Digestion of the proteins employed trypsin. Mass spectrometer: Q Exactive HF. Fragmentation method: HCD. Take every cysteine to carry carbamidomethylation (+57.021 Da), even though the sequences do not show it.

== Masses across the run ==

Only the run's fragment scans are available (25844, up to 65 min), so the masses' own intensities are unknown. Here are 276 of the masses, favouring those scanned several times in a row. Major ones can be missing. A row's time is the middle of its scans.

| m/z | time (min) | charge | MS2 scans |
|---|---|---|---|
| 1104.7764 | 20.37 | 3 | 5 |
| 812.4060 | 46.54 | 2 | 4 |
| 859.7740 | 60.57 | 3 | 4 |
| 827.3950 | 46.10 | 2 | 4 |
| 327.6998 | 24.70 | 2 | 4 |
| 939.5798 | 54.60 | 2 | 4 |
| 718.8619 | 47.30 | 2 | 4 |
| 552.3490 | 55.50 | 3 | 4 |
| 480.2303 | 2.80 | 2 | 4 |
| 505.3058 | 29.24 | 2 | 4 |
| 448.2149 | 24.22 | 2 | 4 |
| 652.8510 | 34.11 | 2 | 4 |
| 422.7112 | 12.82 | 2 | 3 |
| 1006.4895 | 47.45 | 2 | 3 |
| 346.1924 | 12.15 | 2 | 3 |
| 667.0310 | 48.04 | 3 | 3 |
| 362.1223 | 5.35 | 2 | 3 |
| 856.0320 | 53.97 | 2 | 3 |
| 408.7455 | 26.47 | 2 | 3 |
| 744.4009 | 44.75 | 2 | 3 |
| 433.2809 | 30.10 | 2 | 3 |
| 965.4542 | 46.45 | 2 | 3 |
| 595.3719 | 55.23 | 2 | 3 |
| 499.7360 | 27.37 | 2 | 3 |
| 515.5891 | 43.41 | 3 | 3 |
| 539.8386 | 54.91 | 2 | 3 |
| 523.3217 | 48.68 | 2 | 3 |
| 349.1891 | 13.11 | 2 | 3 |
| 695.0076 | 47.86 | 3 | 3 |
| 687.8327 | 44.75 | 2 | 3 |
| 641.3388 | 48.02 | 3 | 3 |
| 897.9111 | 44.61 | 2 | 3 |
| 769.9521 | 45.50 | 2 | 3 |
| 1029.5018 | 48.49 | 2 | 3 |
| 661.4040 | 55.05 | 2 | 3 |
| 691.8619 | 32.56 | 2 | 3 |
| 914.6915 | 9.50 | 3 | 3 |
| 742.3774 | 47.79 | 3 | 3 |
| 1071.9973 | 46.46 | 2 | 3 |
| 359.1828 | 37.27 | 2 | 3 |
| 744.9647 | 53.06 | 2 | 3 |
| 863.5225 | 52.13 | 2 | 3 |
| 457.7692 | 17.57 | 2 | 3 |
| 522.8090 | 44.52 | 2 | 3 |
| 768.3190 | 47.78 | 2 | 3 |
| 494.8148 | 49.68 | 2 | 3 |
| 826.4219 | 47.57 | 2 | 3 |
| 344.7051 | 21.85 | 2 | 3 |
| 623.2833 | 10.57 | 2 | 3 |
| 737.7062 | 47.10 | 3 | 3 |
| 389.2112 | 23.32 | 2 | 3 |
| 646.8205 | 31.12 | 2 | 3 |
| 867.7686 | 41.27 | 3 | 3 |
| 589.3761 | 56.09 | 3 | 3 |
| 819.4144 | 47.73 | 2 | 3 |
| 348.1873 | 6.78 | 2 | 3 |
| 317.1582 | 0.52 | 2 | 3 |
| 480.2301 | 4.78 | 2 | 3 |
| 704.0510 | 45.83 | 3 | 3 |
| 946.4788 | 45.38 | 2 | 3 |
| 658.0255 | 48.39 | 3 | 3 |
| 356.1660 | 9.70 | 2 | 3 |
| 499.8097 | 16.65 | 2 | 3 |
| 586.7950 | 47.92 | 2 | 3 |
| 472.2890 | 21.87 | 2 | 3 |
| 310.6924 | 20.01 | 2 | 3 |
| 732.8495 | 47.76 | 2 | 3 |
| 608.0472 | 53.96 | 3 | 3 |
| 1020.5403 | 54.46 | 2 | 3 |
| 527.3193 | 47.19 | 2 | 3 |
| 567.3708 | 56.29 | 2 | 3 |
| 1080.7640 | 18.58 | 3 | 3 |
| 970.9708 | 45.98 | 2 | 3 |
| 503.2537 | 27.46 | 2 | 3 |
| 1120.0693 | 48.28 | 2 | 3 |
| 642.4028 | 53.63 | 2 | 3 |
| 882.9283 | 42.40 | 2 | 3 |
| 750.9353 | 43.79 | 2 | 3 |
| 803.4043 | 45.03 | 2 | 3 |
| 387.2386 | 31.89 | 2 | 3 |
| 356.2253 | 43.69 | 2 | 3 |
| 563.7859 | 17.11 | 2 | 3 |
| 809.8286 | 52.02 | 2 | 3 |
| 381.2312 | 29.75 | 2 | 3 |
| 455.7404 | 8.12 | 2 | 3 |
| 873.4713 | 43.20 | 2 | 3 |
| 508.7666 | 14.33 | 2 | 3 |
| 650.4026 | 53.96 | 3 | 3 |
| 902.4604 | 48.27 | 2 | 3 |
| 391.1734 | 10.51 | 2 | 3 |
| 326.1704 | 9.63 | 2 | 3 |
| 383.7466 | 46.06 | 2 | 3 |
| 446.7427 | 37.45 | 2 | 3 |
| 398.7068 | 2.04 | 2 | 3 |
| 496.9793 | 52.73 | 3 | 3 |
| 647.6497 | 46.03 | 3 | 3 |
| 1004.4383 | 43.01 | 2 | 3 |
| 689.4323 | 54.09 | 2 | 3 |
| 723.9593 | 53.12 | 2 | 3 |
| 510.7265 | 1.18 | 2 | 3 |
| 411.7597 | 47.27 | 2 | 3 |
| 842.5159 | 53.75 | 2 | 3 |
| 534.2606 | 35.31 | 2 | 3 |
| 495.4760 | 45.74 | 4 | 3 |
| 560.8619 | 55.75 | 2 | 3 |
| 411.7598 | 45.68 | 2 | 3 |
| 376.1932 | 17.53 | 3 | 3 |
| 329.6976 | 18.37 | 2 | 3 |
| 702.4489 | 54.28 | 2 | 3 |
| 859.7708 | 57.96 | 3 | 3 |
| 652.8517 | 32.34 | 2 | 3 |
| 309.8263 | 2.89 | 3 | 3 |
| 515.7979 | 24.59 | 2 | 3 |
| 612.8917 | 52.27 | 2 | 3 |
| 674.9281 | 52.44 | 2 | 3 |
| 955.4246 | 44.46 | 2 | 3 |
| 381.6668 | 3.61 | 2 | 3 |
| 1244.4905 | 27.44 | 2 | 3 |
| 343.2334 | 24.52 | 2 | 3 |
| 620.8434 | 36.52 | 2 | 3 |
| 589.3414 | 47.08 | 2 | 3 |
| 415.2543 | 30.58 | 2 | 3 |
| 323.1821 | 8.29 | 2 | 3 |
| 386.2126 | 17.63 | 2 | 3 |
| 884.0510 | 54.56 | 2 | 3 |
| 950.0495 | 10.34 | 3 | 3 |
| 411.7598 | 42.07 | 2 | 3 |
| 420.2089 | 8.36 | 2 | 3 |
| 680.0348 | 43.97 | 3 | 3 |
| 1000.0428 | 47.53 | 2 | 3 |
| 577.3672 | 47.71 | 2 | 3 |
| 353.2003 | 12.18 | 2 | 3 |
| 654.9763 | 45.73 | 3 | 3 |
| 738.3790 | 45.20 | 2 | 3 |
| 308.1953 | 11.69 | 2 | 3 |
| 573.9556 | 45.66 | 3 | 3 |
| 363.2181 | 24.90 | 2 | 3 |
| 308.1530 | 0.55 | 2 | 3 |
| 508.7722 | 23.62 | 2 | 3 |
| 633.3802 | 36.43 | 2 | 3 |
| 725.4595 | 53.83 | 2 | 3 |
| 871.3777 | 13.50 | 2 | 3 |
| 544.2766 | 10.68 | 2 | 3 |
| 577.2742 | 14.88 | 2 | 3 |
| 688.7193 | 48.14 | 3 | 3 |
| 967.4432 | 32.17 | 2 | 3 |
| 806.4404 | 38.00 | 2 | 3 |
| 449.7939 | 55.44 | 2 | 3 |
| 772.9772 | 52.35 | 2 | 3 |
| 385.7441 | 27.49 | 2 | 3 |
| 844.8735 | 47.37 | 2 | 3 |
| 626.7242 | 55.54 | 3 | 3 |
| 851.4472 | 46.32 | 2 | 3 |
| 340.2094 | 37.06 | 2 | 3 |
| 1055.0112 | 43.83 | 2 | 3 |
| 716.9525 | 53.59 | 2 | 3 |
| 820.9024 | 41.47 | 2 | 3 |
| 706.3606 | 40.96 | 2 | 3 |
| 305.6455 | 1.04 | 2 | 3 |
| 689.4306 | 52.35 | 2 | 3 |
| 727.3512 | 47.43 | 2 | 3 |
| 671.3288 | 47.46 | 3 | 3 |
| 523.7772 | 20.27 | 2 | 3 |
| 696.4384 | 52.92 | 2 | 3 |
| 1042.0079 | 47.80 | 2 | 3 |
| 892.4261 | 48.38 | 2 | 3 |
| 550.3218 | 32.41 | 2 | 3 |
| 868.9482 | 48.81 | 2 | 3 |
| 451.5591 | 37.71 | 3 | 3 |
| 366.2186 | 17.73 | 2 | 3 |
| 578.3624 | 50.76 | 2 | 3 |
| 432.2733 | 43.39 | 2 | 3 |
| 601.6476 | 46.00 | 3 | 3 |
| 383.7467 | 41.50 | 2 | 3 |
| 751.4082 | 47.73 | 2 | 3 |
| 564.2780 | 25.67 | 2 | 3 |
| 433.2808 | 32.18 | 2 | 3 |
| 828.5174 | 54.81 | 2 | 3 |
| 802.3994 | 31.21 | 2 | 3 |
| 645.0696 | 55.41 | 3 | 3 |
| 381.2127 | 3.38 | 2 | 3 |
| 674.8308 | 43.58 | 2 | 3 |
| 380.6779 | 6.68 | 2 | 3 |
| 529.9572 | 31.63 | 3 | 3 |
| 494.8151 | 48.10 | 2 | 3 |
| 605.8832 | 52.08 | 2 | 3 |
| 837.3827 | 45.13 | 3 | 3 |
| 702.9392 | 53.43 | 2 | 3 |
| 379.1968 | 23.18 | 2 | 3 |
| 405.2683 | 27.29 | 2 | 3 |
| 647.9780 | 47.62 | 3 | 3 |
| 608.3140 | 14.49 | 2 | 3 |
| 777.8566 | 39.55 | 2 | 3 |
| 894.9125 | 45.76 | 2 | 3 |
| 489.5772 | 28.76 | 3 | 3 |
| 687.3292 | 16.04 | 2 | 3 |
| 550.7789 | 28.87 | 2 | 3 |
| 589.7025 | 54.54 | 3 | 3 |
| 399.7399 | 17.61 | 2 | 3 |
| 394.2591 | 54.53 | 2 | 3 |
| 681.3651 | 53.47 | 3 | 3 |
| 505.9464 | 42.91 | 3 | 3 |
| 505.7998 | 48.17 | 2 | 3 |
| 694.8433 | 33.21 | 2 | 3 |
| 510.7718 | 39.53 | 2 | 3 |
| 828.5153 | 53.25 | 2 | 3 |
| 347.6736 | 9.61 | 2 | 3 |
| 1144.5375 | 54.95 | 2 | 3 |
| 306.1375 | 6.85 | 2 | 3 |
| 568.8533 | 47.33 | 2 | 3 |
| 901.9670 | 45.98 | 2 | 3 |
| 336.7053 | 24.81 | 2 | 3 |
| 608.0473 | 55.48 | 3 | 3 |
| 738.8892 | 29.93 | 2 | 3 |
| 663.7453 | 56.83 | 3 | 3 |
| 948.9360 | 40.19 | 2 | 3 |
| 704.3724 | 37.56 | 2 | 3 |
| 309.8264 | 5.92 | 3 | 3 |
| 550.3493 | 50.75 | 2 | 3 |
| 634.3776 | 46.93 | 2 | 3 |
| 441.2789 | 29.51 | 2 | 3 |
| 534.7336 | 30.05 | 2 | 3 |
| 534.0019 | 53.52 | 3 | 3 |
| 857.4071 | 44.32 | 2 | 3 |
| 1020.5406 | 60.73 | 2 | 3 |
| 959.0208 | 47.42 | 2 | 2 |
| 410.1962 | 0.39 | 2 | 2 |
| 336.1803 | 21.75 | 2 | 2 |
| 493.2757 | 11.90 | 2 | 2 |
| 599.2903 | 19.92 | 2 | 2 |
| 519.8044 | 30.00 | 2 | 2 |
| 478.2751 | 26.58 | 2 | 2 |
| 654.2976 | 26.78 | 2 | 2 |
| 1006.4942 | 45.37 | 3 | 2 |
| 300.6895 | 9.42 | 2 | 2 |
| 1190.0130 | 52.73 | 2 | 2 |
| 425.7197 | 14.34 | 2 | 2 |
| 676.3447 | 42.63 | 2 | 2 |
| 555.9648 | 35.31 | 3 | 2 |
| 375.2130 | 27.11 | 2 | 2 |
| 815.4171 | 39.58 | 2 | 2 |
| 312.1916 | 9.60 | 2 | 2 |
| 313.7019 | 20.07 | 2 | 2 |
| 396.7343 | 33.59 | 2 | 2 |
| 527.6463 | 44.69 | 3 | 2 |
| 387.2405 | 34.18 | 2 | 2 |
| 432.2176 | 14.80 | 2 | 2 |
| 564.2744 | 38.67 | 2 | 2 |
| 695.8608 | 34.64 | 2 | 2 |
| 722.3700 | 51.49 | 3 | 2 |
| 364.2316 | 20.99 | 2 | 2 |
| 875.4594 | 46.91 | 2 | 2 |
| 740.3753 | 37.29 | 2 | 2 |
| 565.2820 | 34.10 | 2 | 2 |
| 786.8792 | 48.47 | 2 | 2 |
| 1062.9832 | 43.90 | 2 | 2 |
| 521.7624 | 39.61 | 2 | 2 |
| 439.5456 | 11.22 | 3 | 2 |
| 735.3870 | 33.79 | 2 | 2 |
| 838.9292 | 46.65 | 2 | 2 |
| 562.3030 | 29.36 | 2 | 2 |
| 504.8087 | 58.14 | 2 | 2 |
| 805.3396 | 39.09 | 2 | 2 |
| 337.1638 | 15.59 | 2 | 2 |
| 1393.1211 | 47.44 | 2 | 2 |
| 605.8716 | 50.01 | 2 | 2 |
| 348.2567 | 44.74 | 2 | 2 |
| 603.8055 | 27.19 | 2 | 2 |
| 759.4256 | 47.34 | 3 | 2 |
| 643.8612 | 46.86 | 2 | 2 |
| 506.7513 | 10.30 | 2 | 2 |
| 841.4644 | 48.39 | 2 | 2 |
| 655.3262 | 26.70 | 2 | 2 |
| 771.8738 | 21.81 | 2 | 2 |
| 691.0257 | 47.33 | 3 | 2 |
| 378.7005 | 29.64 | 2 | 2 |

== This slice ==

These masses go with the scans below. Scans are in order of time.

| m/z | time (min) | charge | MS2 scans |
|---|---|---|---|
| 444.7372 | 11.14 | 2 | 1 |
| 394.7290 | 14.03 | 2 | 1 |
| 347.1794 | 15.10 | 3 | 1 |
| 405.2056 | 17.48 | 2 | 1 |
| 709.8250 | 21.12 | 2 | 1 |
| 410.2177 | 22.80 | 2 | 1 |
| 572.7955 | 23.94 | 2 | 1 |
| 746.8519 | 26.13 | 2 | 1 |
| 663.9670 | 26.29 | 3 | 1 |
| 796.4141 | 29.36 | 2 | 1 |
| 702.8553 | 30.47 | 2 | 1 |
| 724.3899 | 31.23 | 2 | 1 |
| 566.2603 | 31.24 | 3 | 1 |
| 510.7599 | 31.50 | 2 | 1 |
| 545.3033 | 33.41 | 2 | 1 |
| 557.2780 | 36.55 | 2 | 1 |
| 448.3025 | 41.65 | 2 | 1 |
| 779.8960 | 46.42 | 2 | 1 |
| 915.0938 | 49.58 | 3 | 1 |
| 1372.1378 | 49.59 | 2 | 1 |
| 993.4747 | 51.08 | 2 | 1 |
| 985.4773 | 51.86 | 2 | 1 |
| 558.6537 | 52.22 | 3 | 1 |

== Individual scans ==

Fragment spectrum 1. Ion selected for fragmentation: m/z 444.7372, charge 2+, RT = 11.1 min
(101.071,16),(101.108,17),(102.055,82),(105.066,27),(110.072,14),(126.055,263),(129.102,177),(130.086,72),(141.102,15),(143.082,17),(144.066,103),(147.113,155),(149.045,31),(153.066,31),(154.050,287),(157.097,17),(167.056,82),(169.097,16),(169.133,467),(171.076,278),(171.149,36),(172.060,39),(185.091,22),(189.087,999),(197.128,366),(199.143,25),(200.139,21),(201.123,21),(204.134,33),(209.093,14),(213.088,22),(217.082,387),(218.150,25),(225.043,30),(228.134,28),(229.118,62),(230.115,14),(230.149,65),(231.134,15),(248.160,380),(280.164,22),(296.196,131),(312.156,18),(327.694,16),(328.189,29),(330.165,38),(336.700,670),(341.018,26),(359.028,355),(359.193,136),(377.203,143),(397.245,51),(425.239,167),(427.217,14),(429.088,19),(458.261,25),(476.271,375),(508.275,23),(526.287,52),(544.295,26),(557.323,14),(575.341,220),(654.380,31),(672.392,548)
ID: SEPVVETK
Reliability: 99%
Runners-up: none found
Fragment assignments: 189.087 a2, 336.700 y6++, 672.392 y6, 169.133 int PV-CO, 217.082 b2, 248.160 y2, 476.271 y4, 197.128 int PV, 575.341 y5, 129.102 y1-H2O, 425.239 int EPVV, 147.113 y1, 377.203 y3, 359.193 y3-H2O, 296.196 int PVV, 102.055 Imm-E, 130.086 y1-NH3, 230.149 y2-H2O, 229.118 int VE, 526.287 int PVVET, 330.165 int VET, 171.149 int VV-CO, 654.380 y6-H2O, 328.189 y6-NH3++, 199.143 int VV, 458.261 y4-H2O, 201.123 int VE-CO, 312.156 int VET-H2O, 101.108 Imm-K, 327.694 y6-H2O++, 231.134 y2-NH3, 557.323 y5-H2O

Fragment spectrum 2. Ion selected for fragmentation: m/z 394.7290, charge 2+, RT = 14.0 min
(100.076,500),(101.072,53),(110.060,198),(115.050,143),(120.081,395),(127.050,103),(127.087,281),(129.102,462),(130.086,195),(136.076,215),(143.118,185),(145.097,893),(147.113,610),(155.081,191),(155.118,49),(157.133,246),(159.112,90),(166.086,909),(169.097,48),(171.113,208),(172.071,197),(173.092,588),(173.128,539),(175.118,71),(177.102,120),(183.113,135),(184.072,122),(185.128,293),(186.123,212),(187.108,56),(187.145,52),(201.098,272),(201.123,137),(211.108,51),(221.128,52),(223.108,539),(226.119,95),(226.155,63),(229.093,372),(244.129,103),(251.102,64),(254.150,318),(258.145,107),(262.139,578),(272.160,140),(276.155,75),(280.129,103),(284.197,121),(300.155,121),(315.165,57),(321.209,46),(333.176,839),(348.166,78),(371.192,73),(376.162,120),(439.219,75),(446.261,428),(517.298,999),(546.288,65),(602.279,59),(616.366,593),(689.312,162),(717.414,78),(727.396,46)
ID: none found

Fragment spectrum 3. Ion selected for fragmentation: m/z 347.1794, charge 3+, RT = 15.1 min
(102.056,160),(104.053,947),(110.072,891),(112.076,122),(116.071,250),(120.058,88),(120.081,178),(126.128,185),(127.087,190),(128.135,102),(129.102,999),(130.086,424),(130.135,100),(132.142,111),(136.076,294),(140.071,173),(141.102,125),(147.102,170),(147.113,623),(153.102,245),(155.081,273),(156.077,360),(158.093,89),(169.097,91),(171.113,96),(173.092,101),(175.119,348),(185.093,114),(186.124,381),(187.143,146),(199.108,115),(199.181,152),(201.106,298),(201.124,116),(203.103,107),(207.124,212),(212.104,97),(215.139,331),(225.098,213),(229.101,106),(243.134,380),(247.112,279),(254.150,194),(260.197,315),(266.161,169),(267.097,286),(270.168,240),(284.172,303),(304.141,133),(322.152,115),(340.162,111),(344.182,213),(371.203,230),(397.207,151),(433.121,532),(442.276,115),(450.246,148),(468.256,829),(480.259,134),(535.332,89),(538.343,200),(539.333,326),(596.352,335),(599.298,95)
ID: LETPMPSHK
Reliability: 99%
Runners-up: none found
Fragment assignments: 129.102 y1-H2O, 104.053 Imm-M, 110.072 Imm-H, 468.256 y4, 147.113 y1, 130.086 y1-NH3, 243.134 b2, 215.139 a2, 284.172 y2, 371.203 y3, 344.182 b3, 266.161 y2-H2O, 102.056 Imm-E, 450.246 y4-H2O, 304.141 int PSH-H2O, 322.152 int PSH, 340.162 y6-NH3++, 599.298 y5

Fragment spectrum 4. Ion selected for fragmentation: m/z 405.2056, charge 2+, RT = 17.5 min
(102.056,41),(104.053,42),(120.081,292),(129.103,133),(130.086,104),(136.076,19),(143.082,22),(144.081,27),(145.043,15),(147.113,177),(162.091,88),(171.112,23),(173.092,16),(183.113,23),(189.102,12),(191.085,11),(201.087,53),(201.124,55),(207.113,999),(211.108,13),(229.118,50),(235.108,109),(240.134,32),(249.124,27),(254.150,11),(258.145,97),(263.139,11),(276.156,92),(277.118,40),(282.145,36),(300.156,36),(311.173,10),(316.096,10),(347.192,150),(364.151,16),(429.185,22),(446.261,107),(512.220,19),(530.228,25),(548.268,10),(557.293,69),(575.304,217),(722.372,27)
ID: SFEVAEK
Reliability: 99%
Runners-up: none found
Fragment assignments: 207.113 a2, 120.081 Imm-F, 575.304 y5, 147.113 y1, 347.192 y3, 129.103 y1-H2O, 235.108 b2, 446.261 y4, 130.086 y1-NH3, 258.145 y2-H2O, 276.156 y2, 557.293 y5-H2O, 201.124 int EV-CO, 201.087 int AE, 229.118 int EV, 102.056 Imm-E, 277.118 int FE, 300.156 int EVA, 282.145 int EVA-H2O, 249.124 int FE-CO, 722.372 y6, 171.112 int VA, 173.092 int AE-CO, 364.151 b3, 211.108 int EV-H2O

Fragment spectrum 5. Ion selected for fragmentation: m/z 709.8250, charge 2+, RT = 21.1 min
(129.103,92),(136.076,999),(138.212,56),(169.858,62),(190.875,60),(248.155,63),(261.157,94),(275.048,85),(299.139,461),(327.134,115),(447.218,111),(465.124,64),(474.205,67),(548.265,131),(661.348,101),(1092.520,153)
ID: YYDNTTITGEGGK
Reliability: 90%
Runners-up: none found
Fragment assignments: 136.076 Imm-Y, 299.139 a2, 1092.520 y11, 548.265 y6, 327.134 b2, 447.218 y5, 661.348 y7, 261.157 y3, 129.103 y1-H2O

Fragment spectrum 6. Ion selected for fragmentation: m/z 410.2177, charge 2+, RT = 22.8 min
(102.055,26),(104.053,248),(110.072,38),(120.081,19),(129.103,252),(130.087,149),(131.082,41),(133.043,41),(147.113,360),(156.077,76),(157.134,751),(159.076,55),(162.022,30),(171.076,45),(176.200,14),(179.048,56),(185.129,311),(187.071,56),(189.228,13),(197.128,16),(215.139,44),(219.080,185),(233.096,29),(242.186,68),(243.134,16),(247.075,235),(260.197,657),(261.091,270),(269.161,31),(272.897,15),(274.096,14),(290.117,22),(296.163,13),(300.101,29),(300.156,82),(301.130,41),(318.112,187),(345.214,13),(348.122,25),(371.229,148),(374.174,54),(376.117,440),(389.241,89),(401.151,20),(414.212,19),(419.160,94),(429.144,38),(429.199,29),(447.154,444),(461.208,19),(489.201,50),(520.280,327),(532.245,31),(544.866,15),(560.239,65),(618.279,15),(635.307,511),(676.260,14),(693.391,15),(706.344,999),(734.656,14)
ID: IADMEIK
Reliability: 99%
Runners-up: none found
Fragment assignments: 706.344 y6, 157.134 a2, 260.197 y2, 635.307 y5, 447.154 int ADME, 376.117 int DME, 147.113 y1, 520.280 y4, 185.129 b2, 261.091 int ME, 129.103 y1-H2O, 104.053 Imm-M, 247.075 int DM, 318.112 int ADM, 219.080 int DM-CO, 130.087 y1-NH3, 371.229 y3-H2O, 389.241 y3, 300.156 b3, 242.186 y2-H2O, 560.239 b5, 187.071 int AD, 159.076 int AD-CO, 374.174 int MEI, 489.201 int DMEI, 215.139 int EI-CO, 532.245 a5, 233.096 int ME-CO, 102.055 Imm-E, 243.134 int EI, 618.279 y5-NH3

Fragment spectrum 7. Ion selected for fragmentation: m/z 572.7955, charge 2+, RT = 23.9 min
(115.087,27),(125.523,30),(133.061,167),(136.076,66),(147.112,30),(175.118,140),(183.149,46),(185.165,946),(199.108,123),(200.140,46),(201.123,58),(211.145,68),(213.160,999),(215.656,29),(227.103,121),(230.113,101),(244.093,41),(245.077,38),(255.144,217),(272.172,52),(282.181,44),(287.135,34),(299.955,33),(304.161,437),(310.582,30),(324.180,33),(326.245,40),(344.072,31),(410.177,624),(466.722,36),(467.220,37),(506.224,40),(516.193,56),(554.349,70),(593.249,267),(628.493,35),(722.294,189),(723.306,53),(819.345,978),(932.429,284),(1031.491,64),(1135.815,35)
ID: IVLPESSDER
Reliability: 99%
Runners-up: none found
Fragment assignments: 213.160 b2, 819.345 y7, 185.165 a2, 410.177 y7++, 304.161 y2, 932.429 y8, 593.249 y5, 722.294 y6, 175.118 y1, 199.108 int PE-CO, 227.103 int PE, 211.145 int LP, 1031.491 y9, 516.193 int PESSD, 183.149 int LP-CO, 326.245 b3, 506.224 y4, 245.077 int DE, 467.220 y8++ 13C, 466.722 y8++, 287.135 y2-NH3

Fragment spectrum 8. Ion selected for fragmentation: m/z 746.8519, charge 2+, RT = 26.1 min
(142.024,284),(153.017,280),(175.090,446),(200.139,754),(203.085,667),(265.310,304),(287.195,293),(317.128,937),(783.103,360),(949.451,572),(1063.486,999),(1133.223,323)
ID: AMNINGGNTLACTR
Reliability: 90%
Runners-up: none found
Fragment assignments: 1063.486 y10, 317.128 b3, 203.085 b2, 949.451 y9, 175.090 a2

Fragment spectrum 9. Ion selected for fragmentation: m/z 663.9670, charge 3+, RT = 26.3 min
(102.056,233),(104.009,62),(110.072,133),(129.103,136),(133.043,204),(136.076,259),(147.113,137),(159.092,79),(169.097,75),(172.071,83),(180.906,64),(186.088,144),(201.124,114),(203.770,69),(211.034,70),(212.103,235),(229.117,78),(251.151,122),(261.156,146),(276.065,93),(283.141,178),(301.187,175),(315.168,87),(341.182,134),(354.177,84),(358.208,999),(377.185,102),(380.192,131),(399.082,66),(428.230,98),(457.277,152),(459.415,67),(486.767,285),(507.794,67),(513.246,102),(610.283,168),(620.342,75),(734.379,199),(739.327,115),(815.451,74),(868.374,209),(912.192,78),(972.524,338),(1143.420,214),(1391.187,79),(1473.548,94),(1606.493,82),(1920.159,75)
ID: LHETEEECDLNYVPNK
Reliability: 99%
Runners-up: none found
Fragment assignments: 358.208 y3, 136.076 Imm-Y, 212.103 int PN, 102.056 Imm-E, 1143.420 b9, 868.374 b7, 133.043 Imm-C(cam), 734.379 y6, 610.283 b5, 457.277 y4, 261.156 y2, 147.113 y1, 129.103 y1-H2O, 341.182 y3-NH3, 110.072 Imm-H, 380.192 b3, 251.151 b2, 739.327 b6, 201.124 int DL-CO, 377.185 int NYV, 276.065 int CD, 229.117 int DL, 620.342 y5

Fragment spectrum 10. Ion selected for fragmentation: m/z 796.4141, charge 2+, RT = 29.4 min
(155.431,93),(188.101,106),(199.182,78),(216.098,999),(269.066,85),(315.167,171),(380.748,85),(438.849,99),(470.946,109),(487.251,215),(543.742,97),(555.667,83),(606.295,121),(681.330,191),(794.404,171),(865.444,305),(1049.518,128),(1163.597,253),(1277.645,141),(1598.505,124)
ID: TNVNGGAIALGHPVGASG
Reliability: 90%
Runners-up: none found
Fragment assignments: 216.098 b2, 865.444 y10, 1163.597 y14, 487.251 y6, 681.330 y8, 315.167 b3, 794.404 y9, 1277.645 y15, 606.295 y7-H2O, 188.101 a2

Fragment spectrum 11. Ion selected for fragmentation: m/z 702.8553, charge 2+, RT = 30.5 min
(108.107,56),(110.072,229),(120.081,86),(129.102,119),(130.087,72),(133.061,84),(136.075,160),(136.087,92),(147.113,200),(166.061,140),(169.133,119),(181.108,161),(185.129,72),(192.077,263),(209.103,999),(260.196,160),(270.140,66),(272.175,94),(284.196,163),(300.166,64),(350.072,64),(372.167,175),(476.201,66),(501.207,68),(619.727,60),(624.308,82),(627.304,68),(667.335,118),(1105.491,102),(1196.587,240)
ID: AHYETTAEEILK
Reliability: 99%
Runners-up: none found
Fragment assignments: 209.103 b2, 110.072 Imm-H, 147.113 y1, 372.167 b3, 181.108 a2, 136.075 Imm-Y, 260.196 y2, 129.102 y1-H2O, 667.335 y11++, 130.087 y1-NH3, 501.207 b4

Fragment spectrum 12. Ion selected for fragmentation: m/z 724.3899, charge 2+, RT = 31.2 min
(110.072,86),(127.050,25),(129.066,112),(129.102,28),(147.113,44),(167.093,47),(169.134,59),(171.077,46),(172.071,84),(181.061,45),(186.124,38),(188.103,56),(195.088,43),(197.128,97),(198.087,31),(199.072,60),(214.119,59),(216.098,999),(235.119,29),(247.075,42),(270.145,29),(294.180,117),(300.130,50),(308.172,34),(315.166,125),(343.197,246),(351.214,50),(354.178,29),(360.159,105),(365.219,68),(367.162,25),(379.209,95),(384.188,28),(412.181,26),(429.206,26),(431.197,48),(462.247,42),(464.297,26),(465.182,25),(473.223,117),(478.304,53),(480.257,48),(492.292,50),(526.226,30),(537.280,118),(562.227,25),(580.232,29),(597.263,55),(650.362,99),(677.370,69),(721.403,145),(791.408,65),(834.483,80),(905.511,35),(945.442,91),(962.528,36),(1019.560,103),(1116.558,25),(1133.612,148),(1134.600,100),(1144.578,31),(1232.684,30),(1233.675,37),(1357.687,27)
Compared with scan 10, this peptide measures about 144.05 Da lighter. The peaks in common include scan 10's b2 and b3. Moved by the same mass: scan 10's y6 to 343.197 (y4 here), y8 to 537.280 (y6 here), y9 to 650.362 (y7 here), y10 to 721.403 (y8 here), y14 to 1019.560 (y12 here).
ID: TNVNGGAIALGHPVGA
Reliability: 90%
Runners-up: none found
Fragment assignments: 216.098 b2, 343.197 y4, 1133.612 y13, 721.403 y8, 315.166 b3, 537.280 y6, 129.066 y2-H2O, 1019.560 y12, 650.362 y7, 197.128 int PV, 379.209 int ALGH, 110.072 Imm-H, 172.071 int NG, 834.483 y9, 199.072 b2-NH3, 169.134 int PV-CO, 214.119 int NV, 188.103 a2, 597.263 b7-NH3, 300.130 int NGGA, 480.257 y5, 167.093 int GH-CO, 195.088 int GH, 186.124 int NV-CO, 962.528 y11, 905.511 y10, 308.172 int LGH, 198.087 b2-H2O, 1232.684 y14, 526.226 b6-NH3, 235.119 int HP, 412.181 b4-NH3, 429.206 b4, 1116.558 y13-NH3

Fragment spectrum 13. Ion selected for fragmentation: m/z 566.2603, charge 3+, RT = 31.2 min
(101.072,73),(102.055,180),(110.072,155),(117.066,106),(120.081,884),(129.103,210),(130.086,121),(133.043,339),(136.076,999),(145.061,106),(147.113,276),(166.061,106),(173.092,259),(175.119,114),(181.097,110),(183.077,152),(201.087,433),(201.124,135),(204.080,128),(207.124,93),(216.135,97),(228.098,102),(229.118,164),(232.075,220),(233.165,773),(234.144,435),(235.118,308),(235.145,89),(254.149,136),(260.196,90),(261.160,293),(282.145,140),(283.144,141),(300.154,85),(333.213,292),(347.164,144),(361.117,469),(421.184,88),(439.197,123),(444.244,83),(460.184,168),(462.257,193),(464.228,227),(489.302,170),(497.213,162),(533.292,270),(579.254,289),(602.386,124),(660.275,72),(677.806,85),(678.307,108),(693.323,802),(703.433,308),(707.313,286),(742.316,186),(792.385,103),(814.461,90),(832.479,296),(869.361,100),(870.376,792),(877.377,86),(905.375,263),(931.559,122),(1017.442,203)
ID: GSTPHFDYVCAEVSK
Reliability: 99%
Runners-up: none found
Fragment assignments: 136.076 Imm-Y, 120.081 Imm-F, 693.323 y6, 361.117 int CAE, 234.144 y2, 133.043 Imm-C(cam), 333.213 y3, 147.113 y1, 533.292 y5, 905.375 b8, 129.103 y1-H2O, 462.257 y4, 742.316 b7, 102.055 Imm-E, 460.184 int VCAE, 497.213 int PHFD, 110.072 Imm-H, 347.164 y6++, 282.145 int AEV-H2O, 130.086 y1-NH3, 678.307 y11++ 13C, 117.066 a2, 145.061 b2, 792.385 y7, 228.098 b3-H2O, 216.135 y2-H2O, 877.377 a8, 677.806 y11++, 300.154 int AEV, 444.244 y4-H2O, 660.275 int PHFDY
Likely co-fragmented peptide: IFYQDAMSR/2 at m/z 565.77, with 175.119 y1, 261.160 b2, 464.228 y4, 579.254 y5, 707.313 y6, 870.376 y7, 1017.442 y8

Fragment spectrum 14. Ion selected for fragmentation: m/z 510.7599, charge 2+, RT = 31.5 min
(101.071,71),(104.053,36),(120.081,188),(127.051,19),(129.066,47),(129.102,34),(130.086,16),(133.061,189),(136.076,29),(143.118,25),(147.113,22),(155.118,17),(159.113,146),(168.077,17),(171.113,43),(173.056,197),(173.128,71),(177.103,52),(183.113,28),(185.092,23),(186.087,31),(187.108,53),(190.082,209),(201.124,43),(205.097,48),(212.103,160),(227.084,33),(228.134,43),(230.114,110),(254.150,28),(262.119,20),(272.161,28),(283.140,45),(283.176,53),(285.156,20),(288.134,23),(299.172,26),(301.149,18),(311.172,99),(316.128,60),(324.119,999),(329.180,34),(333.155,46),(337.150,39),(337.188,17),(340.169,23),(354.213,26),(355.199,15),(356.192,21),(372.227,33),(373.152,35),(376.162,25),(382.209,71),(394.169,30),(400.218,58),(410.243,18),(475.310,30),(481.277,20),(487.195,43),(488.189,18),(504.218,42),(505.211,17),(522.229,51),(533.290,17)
ID: GATVAVQGFGN
Reliability: 99%
Runners-up: none found
Fragment assignments: 190.082 y2, 173.056 y2-NH3, 133.061 y1, 120.081 Imm-F, 212.103 b3-H2O, 230.114 b3, 311.172 b4-H2O, 101.071 a2, 382.209 b5-H2O, 400.218 b5, 522.229 y5, 129.066 b2, 333.155 int QGF, 337.150 y3, 329.180 b4, 394.169 y4, 272.161 int ATV, 254.150 int ATV-H2O, 299.172 int AVQ, 376.162 y4-H2O, 356.192 int AVQG, 481.277 b6-H2O, 285.156 int VQG, 262.119 int GFG, 505.211 y5-NH3

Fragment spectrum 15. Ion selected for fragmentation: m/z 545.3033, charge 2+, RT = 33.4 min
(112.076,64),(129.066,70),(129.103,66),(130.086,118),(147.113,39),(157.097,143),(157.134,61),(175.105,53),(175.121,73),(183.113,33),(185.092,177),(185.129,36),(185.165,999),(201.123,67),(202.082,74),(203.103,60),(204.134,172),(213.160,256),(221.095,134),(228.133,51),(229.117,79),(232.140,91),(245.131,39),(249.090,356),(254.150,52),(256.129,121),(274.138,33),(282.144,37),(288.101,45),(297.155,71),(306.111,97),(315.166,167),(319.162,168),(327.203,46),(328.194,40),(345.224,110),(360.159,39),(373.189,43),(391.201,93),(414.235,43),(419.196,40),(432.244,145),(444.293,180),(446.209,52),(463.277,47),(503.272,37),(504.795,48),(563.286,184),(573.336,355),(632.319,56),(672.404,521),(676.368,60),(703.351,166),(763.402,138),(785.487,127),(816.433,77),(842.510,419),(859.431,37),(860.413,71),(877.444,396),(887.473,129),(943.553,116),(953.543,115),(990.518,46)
ID: VINSIMLDGK
Reliability: 99%
Runners-up: none found
Fragment assignments: 185.165 a2, 877.444 y8, 213.160 b2, 563.286 y5, 204.134 y2, 319.162 y3, 315.166 int INS, 432.244 y4, 763.402 y7, 130.086 y1-NH3, 860.413 y8-NH3, 297.155 int INS-H2O, 129.103 y1-H2O, 676.368 y6, 446.209 int NSIM, 327.203 b3, 414.235 b4, 147.113 y1, 360.159 int MLD, 282.144 y5++, 859.431 y8-H2O
Likely co-fragmented peptide: M[+15.9949]TGIVEVIGR/2 at m/z 545.80, with 232.140 y2, 249.090 b2, 306.111 b3, 345.224 y3, 419.196 b4, 444.293 y4, 573.336 y5, 672.404 y6, 785.487 y7, 842.510 y8, 943.553 y9

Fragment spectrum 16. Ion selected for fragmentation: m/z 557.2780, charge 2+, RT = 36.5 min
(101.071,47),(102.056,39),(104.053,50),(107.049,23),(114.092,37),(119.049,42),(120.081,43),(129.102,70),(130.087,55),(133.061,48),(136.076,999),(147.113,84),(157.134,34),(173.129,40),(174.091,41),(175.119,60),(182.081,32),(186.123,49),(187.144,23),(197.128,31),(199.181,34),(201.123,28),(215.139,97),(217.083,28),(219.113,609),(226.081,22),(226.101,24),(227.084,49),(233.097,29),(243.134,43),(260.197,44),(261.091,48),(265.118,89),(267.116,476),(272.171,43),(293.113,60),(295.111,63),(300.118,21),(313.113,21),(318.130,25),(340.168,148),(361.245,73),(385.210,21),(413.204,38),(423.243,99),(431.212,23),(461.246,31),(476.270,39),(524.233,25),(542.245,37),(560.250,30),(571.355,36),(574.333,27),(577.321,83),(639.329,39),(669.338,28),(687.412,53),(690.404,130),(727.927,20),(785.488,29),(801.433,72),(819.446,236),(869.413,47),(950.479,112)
ID: YMELTDTLK
Reliability: 99%
Runners-up: none found
Fragment assignments: 136.076 Imm-Y, 267.116 a2, 819.446 y7, 690.404 y6, 950.479 y8, 215.139 int LT, 147.113 y1, 577.321 y5, 361.245 y3, 801.433 y7-H2O, 129.102 y1-H2O, 295.111 b2, 130.087 y1-NH3, 104.053 Imm-M, 261.091 int ME, 260.197 y2, 243.134 int EL, 476.270 y4, 102.056 Imm-E, 197.128 int LT-H2O, 233.097 int ME-CO, 217.083 int TD, 318.130 int TDT, 187.144 int LT-CO, 431.212 int LTDT, 300.118 int TDT-H2O

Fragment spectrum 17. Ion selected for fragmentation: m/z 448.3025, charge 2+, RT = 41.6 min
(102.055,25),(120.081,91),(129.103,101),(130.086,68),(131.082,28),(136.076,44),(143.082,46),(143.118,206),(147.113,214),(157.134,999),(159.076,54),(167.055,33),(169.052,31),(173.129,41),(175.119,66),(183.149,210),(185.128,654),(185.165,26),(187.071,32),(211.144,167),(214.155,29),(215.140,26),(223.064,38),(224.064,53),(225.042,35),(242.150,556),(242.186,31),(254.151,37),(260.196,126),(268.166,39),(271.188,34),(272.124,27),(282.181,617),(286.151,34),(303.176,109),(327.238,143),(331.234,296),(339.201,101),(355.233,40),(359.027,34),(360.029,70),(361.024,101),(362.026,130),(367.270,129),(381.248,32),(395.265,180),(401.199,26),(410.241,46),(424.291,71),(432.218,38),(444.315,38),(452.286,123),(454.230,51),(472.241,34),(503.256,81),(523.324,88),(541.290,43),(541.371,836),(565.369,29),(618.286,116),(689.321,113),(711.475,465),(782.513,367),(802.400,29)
ID: LAGIPIAIK
Reliability: 99%
Runners-up: none found
Fragment assignments: 157.134 a2, 541.371 y5, 185.128 b2, 282.181 int PIA, 242.150 b3, 711.475 y7, 782.513 y8, 331.234 y3, 147.113 y1, 183.149 int IP-CO, 395.265 int IPIA, 211.144 int IP, 327.238 a4, 260.196 y2, 452.286 b5, 129.103 y1-H2O, 339.201 int AGIP, 424.291 a5, 130.086 y1-NH3, 355.233 b4, 268.166 int GIP, 444.315 y4, 271.188 y5++, 381.248 int GIPI, 242.186 y2-H2O, 214.155 a3, 565.369 b6
Likely co-fragmented peptide: ASLEAAIADAEQR/3 at m/z 448.90, with 159.076 b2, 175.119 y1, 303.176 y2, 401.199 b4, 432.218 y3, 472.241 b5, 503.256 y4, 618.286 y5, 689.321 y6, 802.400 y7

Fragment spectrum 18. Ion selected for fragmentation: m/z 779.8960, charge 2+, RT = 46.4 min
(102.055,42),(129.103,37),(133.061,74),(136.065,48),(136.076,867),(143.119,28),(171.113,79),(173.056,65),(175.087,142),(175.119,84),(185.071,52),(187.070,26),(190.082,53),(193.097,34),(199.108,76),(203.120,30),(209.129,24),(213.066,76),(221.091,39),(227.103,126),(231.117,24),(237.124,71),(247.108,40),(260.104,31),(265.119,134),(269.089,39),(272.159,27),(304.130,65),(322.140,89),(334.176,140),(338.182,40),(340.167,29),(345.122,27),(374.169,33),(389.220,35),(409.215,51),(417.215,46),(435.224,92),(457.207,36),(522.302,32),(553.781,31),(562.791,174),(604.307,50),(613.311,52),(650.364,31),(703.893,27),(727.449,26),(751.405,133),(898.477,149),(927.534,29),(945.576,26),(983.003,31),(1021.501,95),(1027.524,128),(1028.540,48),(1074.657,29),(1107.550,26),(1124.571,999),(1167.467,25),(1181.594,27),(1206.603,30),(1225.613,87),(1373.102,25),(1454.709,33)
ID: LGYTPEFTQLAYR
Reliability: 99%
Runners-up: none found
Fragment assignments: 1124.571 y9, 136.076 Imm-Y, 562.791 y9++, 898.477 y7, 334.176 b3, 265.119 int YT, 751.405 y6, 1027.524 y8, 227.103 int PE, 435.224 b4, 322.140 int GYT, 1225.613 y10, 175.119 y1, 171.113 b2, 199.108 int TP, 237.124 int YT-CO, 304.130 int GYT-H2O, 613.311 y10++, 409.215 y3, 604.307 y10-H2O++, 417.215 b4-H2O, 102.055 Imm-E, 338.182 y2, 247.108 int YT-H2O, 221.091 int GY, 193.097 int GY-CO, 374.169 int PEF, 522.302 y4, 553.781 y9-H2O++, 650.364 y5, 143.119 a2, 1107.550 y9-NH3

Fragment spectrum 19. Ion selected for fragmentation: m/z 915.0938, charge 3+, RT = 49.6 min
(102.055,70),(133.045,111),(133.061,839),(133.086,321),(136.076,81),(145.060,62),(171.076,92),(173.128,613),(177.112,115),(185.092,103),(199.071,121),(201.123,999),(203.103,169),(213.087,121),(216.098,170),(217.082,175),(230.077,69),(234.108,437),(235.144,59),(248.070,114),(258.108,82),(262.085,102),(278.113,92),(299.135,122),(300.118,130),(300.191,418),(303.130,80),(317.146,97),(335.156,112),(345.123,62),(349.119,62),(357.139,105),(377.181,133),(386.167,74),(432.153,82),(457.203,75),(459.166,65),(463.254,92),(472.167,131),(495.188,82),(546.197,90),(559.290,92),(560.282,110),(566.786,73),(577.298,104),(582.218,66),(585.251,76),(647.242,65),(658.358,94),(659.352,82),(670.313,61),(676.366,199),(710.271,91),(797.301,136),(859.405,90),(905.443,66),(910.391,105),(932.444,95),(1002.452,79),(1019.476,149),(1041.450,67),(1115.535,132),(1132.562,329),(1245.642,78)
ID: TVVYNVNDNILDGSETVISGASCTTN
Reliability: 99%
Runners-up: none found
Fragment assignments: 201.123 b2, 133.061 y1, 173.128 a2, 234.108 y2, 300.191 b3, 1132.562 b10, 676.366 b6, 217.082 y2-NH3, 216.098 y2-H2O, 203.103 int TT, 1019.476 b9, 797.301 y8, 377.181 int VYN, 1115.535 b10-NH3, 248.070 int SC, 335.156 y3, 910.391 y9, 577.298 b5, 185.092 int TT-H2O, 262.085 int CT, 317.146 y3-H2O, 658.358 b6-H2O, 559.290 b5-H2O, 278.113 int YN, 463.254 b4, 710.271 y7, 495.188 y4, 136.076 Imm-Y, 303.130 int SGAS, 1002.452 b9-NH3, 1245.642 b11, 457.203 int NDNI, 102.055 Imm-E, 230.077 int ND, 582.218 y5, 905.443 b8, 349.119 int SCT, 145.060 int GS

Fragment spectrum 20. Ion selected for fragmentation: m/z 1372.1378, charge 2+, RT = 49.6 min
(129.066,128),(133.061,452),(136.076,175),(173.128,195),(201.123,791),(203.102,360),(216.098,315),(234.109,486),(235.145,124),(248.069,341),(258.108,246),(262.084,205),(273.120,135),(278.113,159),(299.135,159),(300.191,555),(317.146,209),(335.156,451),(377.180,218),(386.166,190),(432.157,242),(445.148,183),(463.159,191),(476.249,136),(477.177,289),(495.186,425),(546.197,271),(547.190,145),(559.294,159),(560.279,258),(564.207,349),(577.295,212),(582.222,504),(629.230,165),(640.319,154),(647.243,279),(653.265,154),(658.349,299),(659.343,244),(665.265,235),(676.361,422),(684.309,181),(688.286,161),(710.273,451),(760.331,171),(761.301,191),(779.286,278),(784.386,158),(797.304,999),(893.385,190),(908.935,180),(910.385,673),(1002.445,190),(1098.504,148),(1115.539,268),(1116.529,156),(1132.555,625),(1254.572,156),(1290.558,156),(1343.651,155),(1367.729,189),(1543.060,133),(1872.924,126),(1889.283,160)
The same neutral mass as scan 19, in a different charge state and at about the same time. The peaks in common include scan 19's y1, y2, y3, y4, y5, y7, y8 and y9.
ID: TVVYNVNDNILDGSETVISGASCTTN
Reliability: 99%
Runners-up: none found
Fragment assignments: 797.304 y8, 201.123 b2, 910.385 y9, 1132.555 b10, 300.191 b3, 582.222 y5, 234.109 y2, 133.061 y1, 710.273 y7, 335.156 y3, 495.186 y4, 676.361 b6, 203.102 int TT, 564.207 y5-H2O, 248.069 int SC, 216.098 y2-H2O, 658.349 b6-H2O, 477.177 y4-H2O, 779.286 y8-H2O, 1115.539 b10-NH3, 560.279 b5-NH3, 659.343 b6-NH3, 377.180 int VYN, 577.295 b5, 317.146 y3-H2O, 262.084 int CT, 173.128 a2, 1002.445 b9-NH3, 136.076 Imm-Y, 278.113 int YN, 559.294 b5-H2O, 1343.651 b12-NH3, 653.265 y6, 476.249 int VVYN, 129.066 int GA

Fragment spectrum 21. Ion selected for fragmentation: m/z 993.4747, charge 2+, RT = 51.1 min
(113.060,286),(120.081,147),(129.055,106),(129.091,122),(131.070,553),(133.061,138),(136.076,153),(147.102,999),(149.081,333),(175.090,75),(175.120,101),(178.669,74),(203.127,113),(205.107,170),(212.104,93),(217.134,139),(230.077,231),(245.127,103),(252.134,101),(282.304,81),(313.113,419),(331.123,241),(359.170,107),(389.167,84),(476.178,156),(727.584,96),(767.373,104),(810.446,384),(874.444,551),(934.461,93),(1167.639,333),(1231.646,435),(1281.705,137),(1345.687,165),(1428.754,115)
ID: DNTYFNPFIPLM[+15.9949]LGGDR
Reliability: 90%
Runners-up: none found
Fragment assignments: 874.444 y8, 1231.646 y11, 313.113 b3-H2O, 810.446 y8-CH4SO, 331.123 b3, 230.077 b2, 1345.687 y12, 476.178 b4-H2O, 136.076 Imm-Y, 120.081 Imm-F, 1428.754 y13-CH4SO, 359.170 int FNP, 175.120 y1

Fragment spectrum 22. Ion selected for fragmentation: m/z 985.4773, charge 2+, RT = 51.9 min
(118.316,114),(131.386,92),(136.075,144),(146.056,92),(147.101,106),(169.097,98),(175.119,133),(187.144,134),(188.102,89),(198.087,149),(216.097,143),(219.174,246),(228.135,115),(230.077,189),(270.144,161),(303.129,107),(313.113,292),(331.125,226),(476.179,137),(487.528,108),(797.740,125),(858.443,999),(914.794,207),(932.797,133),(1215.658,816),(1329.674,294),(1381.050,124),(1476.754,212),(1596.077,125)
Relative to scan 21, the neutral mass is about 15.99 Da lighter. The peaks in common include scan 21's b2, b3 and y1. Shifted by that mass: scan 21's y8 to 858.443, y11 to 1215.658, y12 to 1329.674.
ID: DNTYFNPFIPLMLGGDR
Reliability: 90%
Runners-up: none found
Fragment assignments: 858.443 y8, 1215.658 y11, 1329.674 y12, 313.113 b3-H2O, 331.125 b3, 1476.754 y13, 230.077 b2, 198.087 int NT-H2O, 136.075 Imm-Y, 216.097 int NT, 476.179 b4-H2O, 175.119 y1, 228.135 int LGG, 303.129 a3, 188.102 int NT-CO

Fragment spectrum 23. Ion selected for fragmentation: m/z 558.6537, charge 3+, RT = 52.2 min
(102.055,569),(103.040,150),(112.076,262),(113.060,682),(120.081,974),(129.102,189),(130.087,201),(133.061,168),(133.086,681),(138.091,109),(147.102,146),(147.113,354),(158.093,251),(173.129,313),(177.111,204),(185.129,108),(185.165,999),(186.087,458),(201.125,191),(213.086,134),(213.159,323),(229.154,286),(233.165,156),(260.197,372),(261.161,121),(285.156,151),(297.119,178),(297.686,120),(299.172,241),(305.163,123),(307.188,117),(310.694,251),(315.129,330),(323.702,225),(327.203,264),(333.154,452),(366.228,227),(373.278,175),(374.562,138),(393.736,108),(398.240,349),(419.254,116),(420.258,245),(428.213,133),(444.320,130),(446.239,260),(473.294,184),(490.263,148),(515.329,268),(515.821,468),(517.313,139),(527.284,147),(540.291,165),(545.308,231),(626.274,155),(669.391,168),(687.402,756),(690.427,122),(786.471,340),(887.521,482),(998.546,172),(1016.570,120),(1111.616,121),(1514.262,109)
ID: LVNAFLETVENALLK
Reliability: 99%
Runners-up: none found
Fragment assignments: 185.165 a2, 120.081 Imm-F, 687.402 y6, 102.055 Imm-E, 887.521 y8, 333.154 int NAF, 260.197 y2, 147.113 y1, 398.240 b4, 786.471 y7, 315.129 int ENA, 213.159 b2, 327.203 b3, 446.239 int NAFL, 299.172 int NAL, 545.308 b5, 130.087 y1-NH3, 129.102 y1-H2O, 297.119 int ENA-H2O, 373.278 y3, 998.546 y9-H2O, 669.391 y6-H2O, 285.156 int VNA, 517.313 a5, 428.213 int ENAL, 444.320 y4, 1016.570 y9, 393.736 y7++

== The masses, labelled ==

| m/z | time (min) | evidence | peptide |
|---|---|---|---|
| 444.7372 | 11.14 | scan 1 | SEPVVETK |
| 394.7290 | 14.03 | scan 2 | not assigned |
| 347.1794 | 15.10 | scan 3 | LETPMPSHK |
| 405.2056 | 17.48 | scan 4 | SFEVAEK |
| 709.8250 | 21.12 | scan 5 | YYDNTTITGEGGK |
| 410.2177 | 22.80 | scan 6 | IADMEIK |
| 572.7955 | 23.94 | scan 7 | IVLPESSDER |
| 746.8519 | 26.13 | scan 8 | AMNINGGNTLACTR |
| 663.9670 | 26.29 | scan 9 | LHETEEECDLNYVPNK |
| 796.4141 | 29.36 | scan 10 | TNVNGGAIALGHPVGASG |
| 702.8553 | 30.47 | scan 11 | AHYETTAEEILK |
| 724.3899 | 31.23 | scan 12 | TNVNGGAIALGHPVGA |
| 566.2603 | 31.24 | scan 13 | GSTPHFDYVCAEVSK |
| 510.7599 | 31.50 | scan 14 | GATVAVQGFGN |
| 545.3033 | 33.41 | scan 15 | VINSIMLDGK |
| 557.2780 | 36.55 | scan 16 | YMELTDTLK |
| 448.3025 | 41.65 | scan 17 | LAGIPIAIK |
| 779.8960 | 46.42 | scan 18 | LGYTPEFTQLAYR |
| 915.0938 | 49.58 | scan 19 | TVVYNVNDNILDGSETVISGASCTTN |
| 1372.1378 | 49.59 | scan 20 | TVVYNVNDNILDGSETVISGASCTTN |
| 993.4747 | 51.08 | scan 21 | DNTYFNPFIPLM[+15.9949]LGGDR |
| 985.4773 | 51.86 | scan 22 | DNTYFNPFIPLMLGGDR |
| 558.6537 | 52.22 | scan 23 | LVNAFLETVENALLK |